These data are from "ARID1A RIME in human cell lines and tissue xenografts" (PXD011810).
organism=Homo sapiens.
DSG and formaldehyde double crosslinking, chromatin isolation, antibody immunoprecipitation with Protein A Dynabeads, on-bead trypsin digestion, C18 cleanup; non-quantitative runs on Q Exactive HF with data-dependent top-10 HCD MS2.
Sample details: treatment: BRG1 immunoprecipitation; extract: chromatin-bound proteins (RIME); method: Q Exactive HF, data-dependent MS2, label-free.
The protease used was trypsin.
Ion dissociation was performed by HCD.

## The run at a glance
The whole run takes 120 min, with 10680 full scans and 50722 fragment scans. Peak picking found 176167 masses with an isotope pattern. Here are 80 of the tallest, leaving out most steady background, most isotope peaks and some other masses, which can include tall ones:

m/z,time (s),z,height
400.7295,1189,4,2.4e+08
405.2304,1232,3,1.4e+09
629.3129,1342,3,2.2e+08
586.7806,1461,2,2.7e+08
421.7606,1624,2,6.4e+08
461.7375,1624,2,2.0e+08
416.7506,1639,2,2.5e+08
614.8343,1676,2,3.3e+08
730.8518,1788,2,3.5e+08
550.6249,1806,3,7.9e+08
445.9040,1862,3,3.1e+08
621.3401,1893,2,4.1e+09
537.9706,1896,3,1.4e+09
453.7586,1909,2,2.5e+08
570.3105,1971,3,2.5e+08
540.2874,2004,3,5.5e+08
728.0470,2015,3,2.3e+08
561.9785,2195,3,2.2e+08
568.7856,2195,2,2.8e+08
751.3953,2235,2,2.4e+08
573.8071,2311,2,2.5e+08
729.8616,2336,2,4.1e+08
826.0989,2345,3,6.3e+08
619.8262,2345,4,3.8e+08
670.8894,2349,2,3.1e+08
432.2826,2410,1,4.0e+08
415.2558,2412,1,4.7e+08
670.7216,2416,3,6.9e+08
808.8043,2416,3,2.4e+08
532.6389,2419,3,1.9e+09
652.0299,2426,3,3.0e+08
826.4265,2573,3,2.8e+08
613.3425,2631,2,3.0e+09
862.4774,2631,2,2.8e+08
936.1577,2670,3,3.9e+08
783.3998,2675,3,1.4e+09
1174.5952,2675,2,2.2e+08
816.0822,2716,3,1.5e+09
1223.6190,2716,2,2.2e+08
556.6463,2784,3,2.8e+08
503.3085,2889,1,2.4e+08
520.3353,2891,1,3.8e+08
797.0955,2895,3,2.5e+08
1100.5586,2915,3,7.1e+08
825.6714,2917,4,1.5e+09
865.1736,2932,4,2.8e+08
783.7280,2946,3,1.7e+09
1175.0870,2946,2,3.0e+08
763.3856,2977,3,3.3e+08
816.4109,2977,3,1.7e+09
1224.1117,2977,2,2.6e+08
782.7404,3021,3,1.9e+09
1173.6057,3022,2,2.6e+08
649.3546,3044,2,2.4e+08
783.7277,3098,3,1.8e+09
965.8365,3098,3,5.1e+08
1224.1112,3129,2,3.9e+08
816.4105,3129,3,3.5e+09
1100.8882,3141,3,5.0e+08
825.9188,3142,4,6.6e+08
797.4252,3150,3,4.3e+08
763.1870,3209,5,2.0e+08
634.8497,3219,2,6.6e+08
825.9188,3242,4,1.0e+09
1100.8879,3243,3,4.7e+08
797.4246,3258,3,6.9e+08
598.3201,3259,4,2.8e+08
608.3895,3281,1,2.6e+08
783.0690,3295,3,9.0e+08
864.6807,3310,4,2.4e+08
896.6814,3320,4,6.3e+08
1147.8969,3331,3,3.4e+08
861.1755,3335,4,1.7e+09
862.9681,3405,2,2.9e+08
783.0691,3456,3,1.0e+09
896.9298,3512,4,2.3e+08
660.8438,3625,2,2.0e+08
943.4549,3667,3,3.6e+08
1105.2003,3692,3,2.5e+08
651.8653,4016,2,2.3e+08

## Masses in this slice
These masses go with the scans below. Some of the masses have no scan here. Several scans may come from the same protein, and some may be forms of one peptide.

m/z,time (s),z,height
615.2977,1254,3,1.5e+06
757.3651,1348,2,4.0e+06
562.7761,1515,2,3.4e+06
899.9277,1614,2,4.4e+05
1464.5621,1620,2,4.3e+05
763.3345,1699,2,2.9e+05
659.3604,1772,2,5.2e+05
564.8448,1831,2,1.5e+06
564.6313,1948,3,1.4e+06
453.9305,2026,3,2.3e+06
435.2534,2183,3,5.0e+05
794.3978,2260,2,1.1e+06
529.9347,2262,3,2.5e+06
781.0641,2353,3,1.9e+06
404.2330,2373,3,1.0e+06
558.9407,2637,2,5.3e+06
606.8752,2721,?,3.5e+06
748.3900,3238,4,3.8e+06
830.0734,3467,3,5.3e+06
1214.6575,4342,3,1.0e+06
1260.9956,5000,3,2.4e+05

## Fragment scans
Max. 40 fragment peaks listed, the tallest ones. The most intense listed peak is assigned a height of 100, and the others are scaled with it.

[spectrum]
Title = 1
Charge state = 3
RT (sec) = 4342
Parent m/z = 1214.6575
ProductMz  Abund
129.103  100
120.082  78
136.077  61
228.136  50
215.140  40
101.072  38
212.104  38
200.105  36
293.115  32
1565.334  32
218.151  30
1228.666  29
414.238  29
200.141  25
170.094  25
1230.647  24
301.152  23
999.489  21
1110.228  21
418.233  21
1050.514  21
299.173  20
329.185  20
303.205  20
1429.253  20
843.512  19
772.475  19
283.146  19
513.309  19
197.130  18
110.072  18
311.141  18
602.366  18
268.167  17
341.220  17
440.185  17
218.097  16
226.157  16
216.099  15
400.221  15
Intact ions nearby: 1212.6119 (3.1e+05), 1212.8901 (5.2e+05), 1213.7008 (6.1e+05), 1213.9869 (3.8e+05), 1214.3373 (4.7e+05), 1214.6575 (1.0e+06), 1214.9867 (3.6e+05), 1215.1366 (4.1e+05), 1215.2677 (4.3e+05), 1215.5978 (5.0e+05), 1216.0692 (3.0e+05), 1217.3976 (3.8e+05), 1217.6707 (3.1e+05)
Explained peaks: y2+ +AK = 218.151 | y5+ +KQQ = 602.366 | y7+ +GL = 772.475 | y8+ +A = 843.512 | y26++ = 1429.253 | b2+ +LT = 215.140 | b4+ +AQ = 414.238 | b5+ +V = 513.309 | y1-H2O+ = 129.103 | y2-H2O+ = 200.141 | y3-NH3+ = 329.185 | b2-H2O+ = 197.130 | b3-H2O+ = 268.167 | int. AQV = 299.173 | int. TAQ = 301.152 | int. TAQV = 400.221 | immonium Q = 101.072
Peptide matches: {"LTAQVASLTSELTTLNATIQQQDQELAGLKQQAK isolated at M+1": "30%", "LTAQVASLTSELTTLN[Deamidated]ATIQQQDQELAGLKQQAK": "20%"}
From: Nuclear mitotic apparatus protein 1 (NUMA1, Q14980), if the peptide is right

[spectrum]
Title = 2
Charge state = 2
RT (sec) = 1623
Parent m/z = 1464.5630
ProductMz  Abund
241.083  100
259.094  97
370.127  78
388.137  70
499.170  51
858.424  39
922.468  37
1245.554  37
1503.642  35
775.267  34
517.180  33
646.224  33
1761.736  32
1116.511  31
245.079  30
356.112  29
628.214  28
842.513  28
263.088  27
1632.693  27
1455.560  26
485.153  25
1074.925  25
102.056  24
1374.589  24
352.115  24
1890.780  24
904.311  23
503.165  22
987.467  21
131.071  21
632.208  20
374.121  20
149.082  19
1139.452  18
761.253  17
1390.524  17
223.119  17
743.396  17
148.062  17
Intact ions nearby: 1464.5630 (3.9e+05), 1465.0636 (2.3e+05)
Explained peaks: y1+ +E = 148.062 | y2+ +D = 263.088 | b6+ = 743.396 | b7+ +D = 858.424 | b8+ +E = 987.467 | b9+ +E = 1116.511 | b10+ +E = 1245.554 | b11+ +E = 1374.589 | b12+ +E = 1503.642 | b13+ +E = 1632.693 | b14+ +E = 1761.736 | b15+ +E = 1890.780 | b17++ +EE = 1074.925 | b18++ +E = 1139.452 | b22++ = 1390.524 | y2-H2O+ = 245.079 | y3-H2O+ = 374.121 | y4-H2O+ = 503.165 | y5-H2O+ = 632.208 | y6-H2O+ = 761.253 | prec-NH3++ = 1455.560 | int. EE-H2O = 241.083 | int. EE = 259.094 | int. EEE-H2O = 370.127 | int. EEE = 388.137 | int. EEEE = 517.180 | immonium E = 102.056
Peptide matches: {"KKVEEEDEEEEEEEEEEEEEEDE isolated at M+1": "99%"}
From: High mobility group protein B3 (HMGB3, O15347)

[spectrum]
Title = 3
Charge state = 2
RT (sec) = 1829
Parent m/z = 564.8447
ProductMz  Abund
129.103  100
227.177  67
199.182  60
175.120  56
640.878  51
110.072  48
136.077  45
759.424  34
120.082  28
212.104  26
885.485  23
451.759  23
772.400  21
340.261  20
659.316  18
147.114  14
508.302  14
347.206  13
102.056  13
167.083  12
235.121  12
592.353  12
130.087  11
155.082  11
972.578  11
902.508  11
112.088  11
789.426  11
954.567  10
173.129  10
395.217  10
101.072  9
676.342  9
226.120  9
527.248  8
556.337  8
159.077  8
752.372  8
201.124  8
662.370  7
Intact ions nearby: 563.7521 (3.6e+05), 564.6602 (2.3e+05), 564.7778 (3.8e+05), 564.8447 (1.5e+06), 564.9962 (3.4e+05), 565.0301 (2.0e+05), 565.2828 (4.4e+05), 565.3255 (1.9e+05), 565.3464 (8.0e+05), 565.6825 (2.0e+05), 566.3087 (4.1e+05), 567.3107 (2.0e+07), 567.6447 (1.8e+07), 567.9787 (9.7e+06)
Explained peaks: y1+ +R = 175.120 | y5+ = 676.342 | y6+ +L = 789.426 | y6++ = 395.217 | y7+ +L = 902.508 | y7++ = 451.759 | y8++ +L = 508.302 | b2+ +LL = 227.177 | b3+ +L = 340.261 | b8+ = 954.567 | y5-NH3+ = 659.316 | y6-NH3+ = 772.400 | y7-NH3+ = 885.485 | a2+ = 199.182 | immonium E = 102.056 | immonium R-NH3 = 112.088
Peptide matches: {"LLLLEESRR": "99%"}
From: BRD4-interacting chromatin-remodeling complex-associated protein (BICRA, Q9NZM4)

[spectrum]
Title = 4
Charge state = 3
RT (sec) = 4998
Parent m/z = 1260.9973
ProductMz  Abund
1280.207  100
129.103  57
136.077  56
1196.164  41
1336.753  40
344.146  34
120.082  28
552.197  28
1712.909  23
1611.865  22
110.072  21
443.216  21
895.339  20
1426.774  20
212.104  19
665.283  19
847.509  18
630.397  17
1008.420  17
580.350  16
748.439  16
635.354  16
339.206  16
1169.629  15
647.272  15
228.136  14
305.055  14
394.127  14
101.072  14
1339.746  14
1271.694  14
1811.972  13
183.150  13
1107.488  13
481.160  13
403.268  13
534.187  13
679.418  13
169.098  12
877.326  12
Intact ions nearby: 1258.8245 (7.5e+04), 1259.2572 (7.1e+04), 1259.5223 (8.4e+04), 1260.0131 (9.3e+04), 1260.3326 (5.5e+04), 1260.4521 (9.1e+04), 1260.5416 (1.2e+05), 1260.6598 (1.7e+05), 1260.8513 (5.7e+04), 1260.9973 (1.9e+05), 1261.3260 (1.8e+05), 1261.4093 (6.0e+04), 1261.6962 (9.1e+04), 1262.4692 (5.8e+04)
Explained peaks: y3+ +QKK = 403.268 | y5+ +NI = 630.397 | y9+ = 1169.629 | y11+ +GL = 1339.746 | y12+ +S = 1426.774 | y14+ +GQ = 1611.865 | y15+ +T = 1712.909 | y16+ +V = 1811.972 | y21++ = 1196.164 | y23++ +PA = 1280.207 | y24++ +I = 1336.753 | b5+ = 552.197 | b6+ +I = 665.283 | b8+ +DD = 895.339 | b9+ +L = 1008.420 | b10+ +V = 1107.488 | y1-H2O+ = 129.103 | y23-NH3++ = 1271.694 | b5-H2O+ = 534.187 | b6-H2O+ = 647.272 | b8-H2O+ = 877.326 | int. PA = 169.098 | int. NI = 228.136 | int. PIQ = 339.206 | int. DDI = 344.146 | int. YDD = 394.127 | int. DDLV = 443.216 | int. SYDD = 481.160 | int. PIQQL = 580.350 | int. PAPIQQ = 635.354 | int. PIQQLV = 679.418 | immonium Q = 101.072 | immonium F = 120.082 | immonium Y = 136.077
Peptide matches: {"ASYDDIDDLVIPAPIQQLVTGQSGLFTQYNIQKK isolated at M+2": "90%"}
From: Lysine-specific demethylase 4A (KDM4A, O75164)

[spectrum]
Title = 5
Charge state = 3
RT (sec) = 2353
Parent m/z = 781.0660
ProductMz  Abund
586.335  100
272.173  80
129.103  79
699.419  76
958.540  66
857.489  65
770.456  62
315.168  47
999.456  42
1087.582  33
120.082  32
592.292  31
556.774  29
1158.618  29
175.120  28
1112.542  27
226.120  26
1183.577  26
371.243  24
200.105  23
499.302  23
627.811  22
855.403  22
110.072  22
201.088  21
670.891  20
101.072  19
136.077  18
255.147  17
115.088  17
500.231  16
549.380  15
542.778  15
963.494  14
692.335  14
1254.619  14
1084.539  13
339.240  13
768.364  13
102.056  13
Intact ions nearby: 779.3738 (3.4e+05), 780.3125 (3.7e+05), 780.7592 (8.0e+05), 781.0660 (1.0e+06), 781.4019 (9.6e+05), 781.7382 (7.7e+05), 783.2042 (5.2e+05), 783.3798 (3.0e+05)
Explained peaks: y1+ +R = 175.120 | y2+ +P = 272.173 | y3+ +V = 371.243 | y4+ +Q = 499.302 | y5+ +S = 586.335 | y6+ +I = 699.419 | y7+ +A = 770.456 | y8+ +S = 857.489 | y9+ +T = 958.540 | y10+ +E = 1087.582 | y11+ +A = 1158.618 | b8+ = 855.403 | b10+ +SG = 999.456 | b10++ = 500.231 | b11+ +L = 1112.542 | b11++ = 556.774 | b12+ +A = 1183.577 | b12++ = 592.292 | b13+ +A = 1254.619 | b13++ = 627.811 | b14++ +E = 692.335 | y2-NH3+ = 255.147 | a11+ = 1084.539 | int. AE = 201.088 | int. QP = 226.120 | int. SQV = 315.168 | immonium Q = 101.072 | immonium E = 102.056
Peptide matches: {"VDRQPSGDSGLAAETSAISQVPR": "99%"}
From: a variant or close relative of B-cell CLL/lymphoma 7 protein family member A (BCL7A, Q4VC05)

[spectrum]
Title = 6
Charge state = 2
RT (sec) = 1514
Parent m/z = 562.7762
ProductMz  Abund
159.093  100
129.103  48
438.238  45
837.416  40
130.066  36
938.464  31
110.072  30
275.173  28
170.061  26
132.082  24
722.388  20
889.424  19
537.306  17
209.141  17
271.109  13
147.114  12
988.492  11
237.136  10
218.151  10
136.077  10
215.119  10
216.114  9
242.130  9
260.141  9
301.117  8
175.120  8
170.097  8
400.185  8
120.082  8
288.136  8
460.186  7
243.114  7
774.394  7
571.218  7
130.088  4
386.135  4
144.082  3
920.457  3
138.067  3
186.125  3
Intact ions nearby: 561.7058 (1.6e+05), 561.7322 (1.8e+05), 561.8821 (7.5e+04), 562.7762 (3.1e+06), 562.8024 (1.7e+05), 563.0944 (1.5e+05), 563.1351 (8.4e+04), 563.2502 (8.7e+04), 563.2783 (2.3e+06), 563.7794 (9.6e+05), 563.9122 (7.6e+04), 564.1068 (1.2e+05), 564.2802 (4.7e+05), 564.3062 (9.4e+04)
Explained peaks: y1+ +K = 147.114 | y2+ +A = 218.151 | y3+ +G = 275.173 | y4+ +Y = 438.238 | y5+ +V = 537.306 | y7+ +GQ = 722.388 | y8+ +D = 837.416 | y9+ +T = 938.464 | b2+ +WT = 288.136 | b4+ +DG = 460.186 | y1-H2O+ = 129.103 | y1-NH3+ = 130.088 | y9-H2O+ = 920.457 | b5-NH3+ = 571.218 | a2+ = 260.141 | int. DGQ = 301.117 | int. DGQV = 400.185 | immonium Y = 136.077 | immonium W = 159.093
Peptide matches: {"WTDGQVYGAK": "99%"}
From: Lysine-specific demethylase 4A (KDM4A, O75164)

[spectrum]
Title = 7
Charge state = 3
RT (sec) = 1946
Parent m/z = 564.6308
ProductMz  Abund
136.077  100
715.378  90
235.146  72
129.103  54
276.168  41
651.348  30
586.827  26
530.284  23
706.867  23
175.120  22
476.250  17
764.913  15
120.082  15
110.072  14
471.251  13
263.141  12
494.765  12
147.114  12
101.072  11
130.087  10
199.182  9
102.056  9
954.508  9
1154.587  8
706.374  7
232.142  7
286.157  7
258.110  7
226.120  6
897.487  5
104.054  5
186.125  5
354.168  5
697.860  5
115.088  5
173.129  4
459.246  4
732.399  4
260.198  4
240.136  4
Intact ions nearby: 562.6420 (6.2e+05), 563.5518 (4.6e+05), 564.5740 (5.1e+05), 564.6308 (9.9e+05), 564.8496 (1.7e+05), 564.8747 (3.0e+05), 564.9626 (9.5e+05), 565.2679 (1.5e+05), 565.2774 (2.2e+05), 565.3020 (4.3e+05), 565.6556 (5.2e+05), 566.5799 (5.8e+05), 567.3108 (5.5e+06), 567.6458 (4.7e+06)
Explained peaks: y1+ +R = 175.120 | y2+ +T = 276.168 | y4+ +AE = 476.250 | y8++ = 459.246 | y9++ +A = 494.765 | y10++ +A = 530.284 | y11++ +L = 586.827 | y12++ +E = 651.348 | y13++ +Q = 715.378 | y14++ +V = 764.913 | b2+ +YV = 263.141 | y13-H2O++ = 706.374 | y13-NH3++ = 706.867 | a2+ = 235.146 | int. QE = 258.110 | immonium Q = 101.072 | immonium E = 102.056 | immonium Y = 136.077
Peptide matches: {"YVQELAAVRADAETR": "99%"}
From: Nuclear mitotic apparatus protein 1 (NUMA1, Q14980)

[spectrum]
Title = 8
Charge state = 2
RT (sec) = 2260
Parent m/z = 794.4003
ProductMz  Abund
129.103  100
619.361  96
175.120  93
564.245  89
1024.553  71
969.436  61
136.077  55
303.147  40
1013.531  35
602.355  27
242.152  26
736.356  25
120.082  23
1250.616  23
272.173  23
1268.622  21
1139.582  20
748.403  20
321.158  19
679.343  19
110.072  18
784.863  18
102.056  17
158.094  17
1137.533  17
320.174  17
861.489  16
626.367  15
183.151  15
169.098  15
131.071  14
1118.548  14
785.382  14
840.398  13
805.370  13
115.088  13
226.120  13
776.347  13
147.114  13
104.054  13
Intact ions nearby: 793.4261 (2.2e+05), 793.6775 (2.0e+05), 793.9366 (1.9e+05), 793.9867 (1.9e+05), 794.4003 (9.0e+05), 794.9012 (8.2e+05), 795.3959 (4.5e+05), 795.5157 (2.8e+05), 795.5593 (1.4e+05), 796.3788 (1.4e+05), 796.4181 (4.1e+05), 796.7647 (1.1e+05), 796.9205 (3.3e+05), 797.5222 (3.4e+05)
Explained peaks: y1+ +R = 175.120 | y5+ = 619.361 | y6+ +E = 748.403 | y7+ +I = 861.489 | y8+ +Y = 1024.553 | y9+ +D = 1139.582 | y10+ +E = 1268.622 | b2+ +YR = 320.174 | b4+ +ED = 564.245 | b6+ +YI = 840.398 | b7+ +E = 969.436 | b9+ +PA = 1137.533 | b10+ +L = 1250.616 | y1-NH3+ = 158.094 | y2-NH3+ = 321.158 | b2-NH3+ = 303.147 | int. PA = 169.098 | immonium E = 102.056 | immonium Y = 136.077
Peptide matches: {"YREDYIEPALYR": "99%"}
From: Lysine-specific demethylase 4A (KDM4A, O75164)

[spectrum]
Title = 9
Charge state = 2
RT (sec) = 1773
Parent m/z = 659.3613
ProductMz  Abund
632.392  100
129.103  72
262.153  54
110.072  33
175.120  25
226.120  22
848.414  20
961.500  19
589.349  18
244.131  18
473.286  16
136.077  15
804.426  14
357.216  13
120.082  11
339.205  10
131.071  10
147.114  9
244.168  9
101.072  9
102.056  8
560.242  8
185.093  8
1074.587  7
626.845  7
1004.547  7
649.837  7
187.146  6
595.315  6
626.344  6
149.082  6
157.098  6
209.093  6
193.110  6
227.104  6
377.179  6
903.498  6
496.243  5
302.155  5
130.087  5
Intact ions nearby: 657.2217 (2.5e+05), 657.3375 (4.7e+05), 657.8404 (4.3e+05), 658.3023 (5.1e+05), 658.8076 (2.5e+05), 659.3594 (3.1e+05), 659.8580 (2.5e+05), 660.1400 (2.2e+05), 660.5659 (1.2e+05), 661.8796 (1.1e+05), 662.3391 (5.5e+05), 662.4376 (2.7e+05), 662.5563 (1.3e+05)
Explained peaks: y1+ +R = 175.120 | y10+ = 1074.587 | y11++ +D = 595.315 | b2+ +KD = 244.131 | b3+ +I = 357.216 | b2-H2O+ = 226.120 | b2-NH3+ = 227.104 | b3-H2O+ = 339.205 | immonium Q = 101.072 | immonium E = 102.056
Peptide matches: {"KDIVEASSQKGR": "90%"}
From: Cap-specific mRNA (nucleoside-2'-O-)-methyltransferase 1 (CMTR1, Q8N1G2)

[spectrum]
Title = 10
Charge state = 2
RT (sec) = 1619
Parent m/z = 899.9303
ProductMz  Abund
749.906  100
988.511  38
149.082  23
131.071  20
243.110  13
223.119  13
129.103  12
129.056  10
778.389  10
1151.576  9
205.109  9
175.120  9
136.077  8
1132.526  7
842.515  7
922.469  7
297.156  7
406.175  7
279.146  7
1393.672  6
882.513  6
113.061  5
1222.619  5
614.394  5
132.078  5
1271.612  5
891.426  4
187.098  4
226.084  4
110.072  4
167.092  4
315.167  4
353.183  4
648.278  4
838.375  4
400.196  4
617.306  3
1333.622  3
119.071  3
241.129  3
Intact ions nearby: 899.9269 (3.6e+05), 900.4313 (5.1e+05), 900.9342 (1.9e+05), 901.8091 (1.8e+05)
Explained peaks: y1+ +R = 175.120 | y5+ = 617.306 | y10+ = 1271.612 | y12++ +RQ = 778.389 | b4+ = 400.196 | b3-H2O+ = 226.084 | prec-NH3++ = 891.426
Peptide matches: {"AGDRQPEWLEEQQGR": "90%"}
From: Nuclear mitotic apparatus protein 1 (NUMA1, Q14980)

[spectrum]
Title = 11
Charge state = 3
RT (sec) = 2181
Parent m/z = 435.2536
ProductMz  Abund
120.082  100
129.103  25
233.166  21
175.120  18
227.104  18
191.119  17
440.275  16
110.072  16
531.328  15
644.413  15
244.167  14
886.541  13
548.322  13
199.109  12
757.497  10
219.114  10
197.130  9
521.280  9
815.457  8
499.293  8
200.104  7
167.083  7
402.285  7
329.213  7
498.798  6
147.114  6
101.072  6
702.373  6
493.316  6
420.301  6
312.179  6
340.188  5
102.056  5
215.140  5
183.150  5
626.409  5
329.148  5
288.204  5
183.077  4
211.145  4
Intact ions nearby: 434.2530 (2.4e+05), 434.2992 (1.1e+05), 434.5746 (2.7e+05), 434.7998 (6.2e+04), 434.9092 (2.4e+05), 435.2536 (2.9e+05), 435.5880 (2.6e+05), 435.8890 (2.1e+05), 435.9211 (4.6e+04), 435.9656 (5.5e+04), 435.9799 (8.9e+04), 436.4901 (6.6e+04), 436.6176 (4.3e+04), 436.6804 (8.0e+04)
Explained peaks: y1+ +R = 175.120 | y3+ +VK = 402.285 | y4+ +E = 531.328 | y5+ +I = 644.413 | y6+ +L = 757.497 | y7+ +E = 886.541 | b2+ +FA = 219.114 | y8-H2O++ = 498.798 | y8-NH3++ = 499.293 | a2+ = 191.119 | int. AQ = 200.104 | int. AQE = 329.148 | immonium Q = 101.072 | immonium E = 102.056 | immonium F = 120.082
Peptide matches: {"FAAQELIEVKR": "99%"}
From: N(6)-adenosine-methyltransferase catalytic subunit METTL3 (METTL3, Q86U44)

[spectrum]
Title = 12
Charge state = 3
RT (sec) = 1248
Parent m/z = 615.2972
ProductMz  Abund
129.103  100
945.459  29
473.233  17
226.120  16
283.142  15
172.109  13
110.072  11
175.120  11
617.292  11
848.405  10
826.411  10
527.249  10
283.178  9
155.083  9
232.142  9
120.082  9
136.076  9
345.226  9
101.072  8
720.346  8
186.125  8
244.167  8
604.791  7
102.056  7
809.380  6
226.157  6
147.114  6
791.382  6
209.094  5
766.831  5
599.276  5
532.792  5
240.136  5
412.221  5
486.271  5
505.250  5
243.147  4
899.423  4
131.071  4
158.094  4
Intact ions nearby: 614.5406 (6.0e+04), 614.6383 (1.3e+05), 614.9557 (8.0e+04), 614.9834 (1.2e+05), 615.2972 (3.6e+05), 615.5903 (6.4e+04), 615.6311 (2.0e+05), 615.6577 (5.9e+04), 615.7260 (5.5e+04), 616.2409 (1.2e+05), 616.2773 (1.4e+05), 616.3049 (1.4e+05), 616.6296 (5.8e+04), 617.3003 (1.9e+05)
Explained peaks: y1+ +R = 175.120 | y4+ +WGS = 505.250 | y6+ +SQ = 720.346 | y7+ +A = 791.382 | y8+ +G = 848.405 | y9+ +P = 945.459 | y9++ = 473.233 | b6+ = 617.292 | b9+ +PGQ = 899.423 | b11++ +PG = 527.249 | y1-NH3+ = 158.094 | b6-H2O+ = 599.276 | int. APG = 226.120 | int. PGQ = 283.142 | immonium Q = 101.072
Peptide matches: {"DSKSQAPGQPGASQWGSR": "90%"}
From: DAZ-associated protein 1 (DAZAP1, Q96EP5)

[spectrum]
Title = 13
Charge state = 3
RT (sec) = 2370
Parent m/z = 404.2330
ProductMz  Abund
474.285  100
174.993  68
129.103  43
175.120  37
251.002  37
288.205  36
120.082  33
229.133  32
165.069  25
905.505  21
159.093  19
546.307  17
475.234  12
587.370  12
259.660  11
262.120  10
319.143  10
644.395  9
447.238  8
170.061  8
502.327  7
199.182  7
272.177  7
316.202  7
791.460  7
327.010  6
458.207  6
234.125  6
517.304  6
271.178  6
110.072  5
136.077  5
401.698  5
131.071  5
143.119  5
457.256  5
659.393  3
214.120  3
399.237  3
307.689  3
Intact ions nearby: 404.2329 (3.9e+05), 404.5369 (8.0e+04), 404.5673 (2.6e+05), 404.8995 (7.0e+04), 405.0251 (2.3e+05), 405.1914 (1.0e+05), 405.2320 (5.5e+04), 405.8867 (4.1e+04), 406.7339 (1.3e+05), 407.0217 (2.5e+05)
Explained peaks: no assignments
Peptide matches: no reliable match

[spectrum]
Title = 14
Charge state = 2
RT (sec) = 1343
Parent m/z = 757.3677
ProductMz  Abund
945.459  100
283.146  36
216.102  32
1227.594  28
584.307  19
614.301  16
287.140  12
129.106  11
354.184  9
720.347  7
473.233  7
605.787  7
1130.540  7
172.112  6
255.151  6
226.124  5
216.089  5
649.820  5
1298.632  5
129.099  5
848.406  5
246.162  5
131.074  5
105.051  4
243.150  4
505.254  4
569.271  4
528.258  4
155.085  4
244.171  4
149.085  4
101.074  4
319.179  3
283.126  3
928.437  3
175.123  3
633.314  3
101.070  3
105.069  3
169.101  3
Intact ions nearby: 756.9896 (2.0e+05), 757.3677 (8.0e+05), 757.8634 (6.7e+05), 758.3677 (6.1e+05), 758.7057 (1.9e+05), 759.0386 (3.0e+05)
Against scan 12, the neutral mass is about 330.15 Da lighter. The peaks in common include that scan's y4+, y6+, y8+, y9+ and y9++. Moved by the same mass: scan 12's b6+ to 287.140 (b3+ here), b9+ to 569.271 (b6+ here).
Explained peaks: y4+ = 505.254 | y5+ +Q = 633.314 | y6+ +S = 720.347 | y8+ +GA = 848.406 | y9+ +P = 945.459 | y9++ = 473.233 | y11+ +GQ = 1130.540 | y12+ +P = 1227.594 | y12++ = 614.301 | y13+ +A = 1298.632 | y13++ = 649.820 | b3+ +SQA = 287.140 | b6+ +PGQ = 569.271 | y9-NH3+ = 928.437 | y10-H2O++ = 528.258 | y12-NH3++ = 605.787
Peptide matches: {"SQAPGQPGASQWGSR": "99%"}
From: DAZ-associated protein 1 (DAZAP1, Q96EP5)

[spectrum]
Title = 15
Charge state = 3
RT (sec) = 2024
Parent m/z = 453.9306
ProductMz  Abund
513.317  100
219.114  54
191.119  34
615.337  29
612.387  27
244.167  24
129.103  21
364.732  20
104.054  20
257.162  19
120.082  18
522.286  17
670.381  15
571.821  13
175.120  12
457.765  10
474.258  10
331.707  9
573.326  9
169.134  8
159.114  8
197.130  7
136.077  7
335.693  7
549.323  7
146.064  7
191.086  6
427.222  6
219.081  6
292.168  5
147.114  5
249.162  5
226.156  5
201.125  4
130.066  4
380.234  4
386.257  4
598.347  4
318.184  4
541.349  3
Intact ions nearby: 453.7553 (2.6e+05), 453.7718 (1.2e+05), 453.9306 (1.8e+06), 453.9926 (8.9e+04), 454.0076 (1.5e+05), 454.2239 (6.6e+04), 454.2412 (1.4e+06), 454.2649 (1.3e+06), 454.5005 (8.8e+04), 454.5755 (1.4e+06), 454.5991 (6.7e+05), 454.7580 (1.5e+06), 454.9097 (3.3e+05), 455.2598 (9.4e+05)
Explained peaks: y1+ +K = 147.114 | y2+ +P = 244.167 | y4+ +TE = 474.258 | y5+ +V = 573.326 | y6+ +P = 670.381 | y6++ = 335.693 | y1-H2O+ = 129.103 | y2-H2O+ = 226.156 | y10-NH3++ = 615.337 | a2+ = 249.162 | immonium Y = 136.077
Peptide matches: {"IYKWVPVTEPK": "99%"}
From: B-cell CLL/lymphoma 7 protein family member A (BCL7A, Q4VC05)

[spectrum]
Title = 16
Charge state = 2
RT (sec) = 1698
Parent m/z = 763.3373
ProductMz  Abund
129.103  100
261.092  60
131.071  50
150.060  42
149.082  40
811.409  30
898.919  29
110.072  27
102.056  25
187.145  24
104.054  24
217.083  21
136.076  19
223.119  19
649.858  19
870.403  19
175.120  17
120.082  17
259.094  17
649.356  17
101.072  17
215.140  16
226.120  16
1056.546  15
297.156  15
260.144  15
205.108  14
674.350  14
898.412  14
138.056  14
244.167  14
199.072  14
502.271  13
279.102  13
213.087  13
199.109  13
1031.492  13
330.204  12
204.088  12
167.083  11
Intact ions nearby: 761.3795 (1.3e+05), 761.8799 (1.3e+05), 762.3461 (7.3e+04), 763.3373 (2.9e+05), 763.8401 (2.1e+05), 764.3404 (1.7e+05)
Explained peaks: y1+ +M = 150.060 | y2+ +E = 279.102 | b2+ +MK = 260.144 | b4+ +LE = 502.271 | b9+ = 1031.492 | y2-H2O+ = 261.092 | immonium Q = 101.072 | immonium E = 102.056 | immonium M = 104.054
Peptide matches: {"MKLEASQQN[Deamidated]SEEM": "70%", "MKLEASQQ[Deamidated]NSEEM": "5%"}
From: B-cell CLL/lymphoma 7 protein family member A (BCL7A, Q4VC05), if the peptide is right

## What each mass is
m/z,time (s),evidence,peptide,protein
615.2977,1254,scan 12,DSKSQAPGQPGASQWGSR,DAZAP1
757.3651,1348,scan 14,SQAPGQPGASQWGSR,DAZAP1
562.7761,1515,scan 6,WTDGQVYGAK,KDM4A
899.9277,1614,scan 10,AGDRQPEWLEEQQGR,NUMA1
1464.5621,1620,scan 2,KKVEEEDEEEEEEEEEEEEEEDE isolated at M+1,HMGB3
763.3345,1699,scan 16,MKLEASQQN[Deamidated]SEEM (uncertain),"BCL7A, if the peptide is right"
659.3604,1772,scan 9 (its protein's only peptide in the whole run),KDIVEASSQKGR,CMTR1 (rests on one peptide)
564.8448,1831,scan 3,LLLLEESRR,BICRA
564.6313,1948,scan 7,YVQELAAVRADAETR,NUMA1
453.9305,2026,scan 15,IYKWVPVTEPK,BCL7A
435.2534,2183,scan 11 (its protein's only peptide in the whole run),FAAQELIEVKR,METTL3 (rests on one peptide)
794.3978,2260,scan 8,YREDYIEPALYR,KDM4A
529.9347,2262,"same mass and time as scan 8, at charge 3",YREDYIEPALYR,KDM4A
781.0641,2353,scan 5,VDRQPSGDSGLAAETSAISQVPR,a variant or close relative of BCL7A
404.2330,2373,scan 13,unknown,-
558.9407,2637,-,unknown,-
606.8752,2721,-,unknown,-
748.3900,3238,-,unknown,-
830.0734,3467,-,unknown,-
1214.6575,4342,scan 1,LTAQVASLTSELTTLNATIQQQDQELAGLKQQAK isolated at M+1 (only a guess),"NUMA1, if the peptide is right"
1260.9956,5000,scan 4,ASYDDIDDLVIPAPIQQLVTGQSGLFTQYNIQKK isolated at M+2,KDM4A

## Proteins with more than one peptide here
- Scans 4, 6 and 8: 3 peptides of Lysine-specific demethylase 4A (KDM4A, O75164). These scans cover residues 57-90, 967-976 and 1049-1060 of its 1064 residues.
- Scans 5 and 15: 2 peptides of B-cell CLL/lymphoma 7 protein family member A (BCL7A, Q4VC05) or of its close relatives. Scan 16 may belong here too.
- Scans 7 and 10: 2 peptides of Nuclear mitotic apparatus protein 1 (NUMA1, Q14980). These scans cover residues 944-958 and 1476-1490 of its 2115 residues. Scan 1 may belong here too.
- Scans 12 and 14: 2 peptides of DAZ-associated protein 1 (DAZAP1, Q96EP5). These scans cover residues 192-209 of its 407 residues.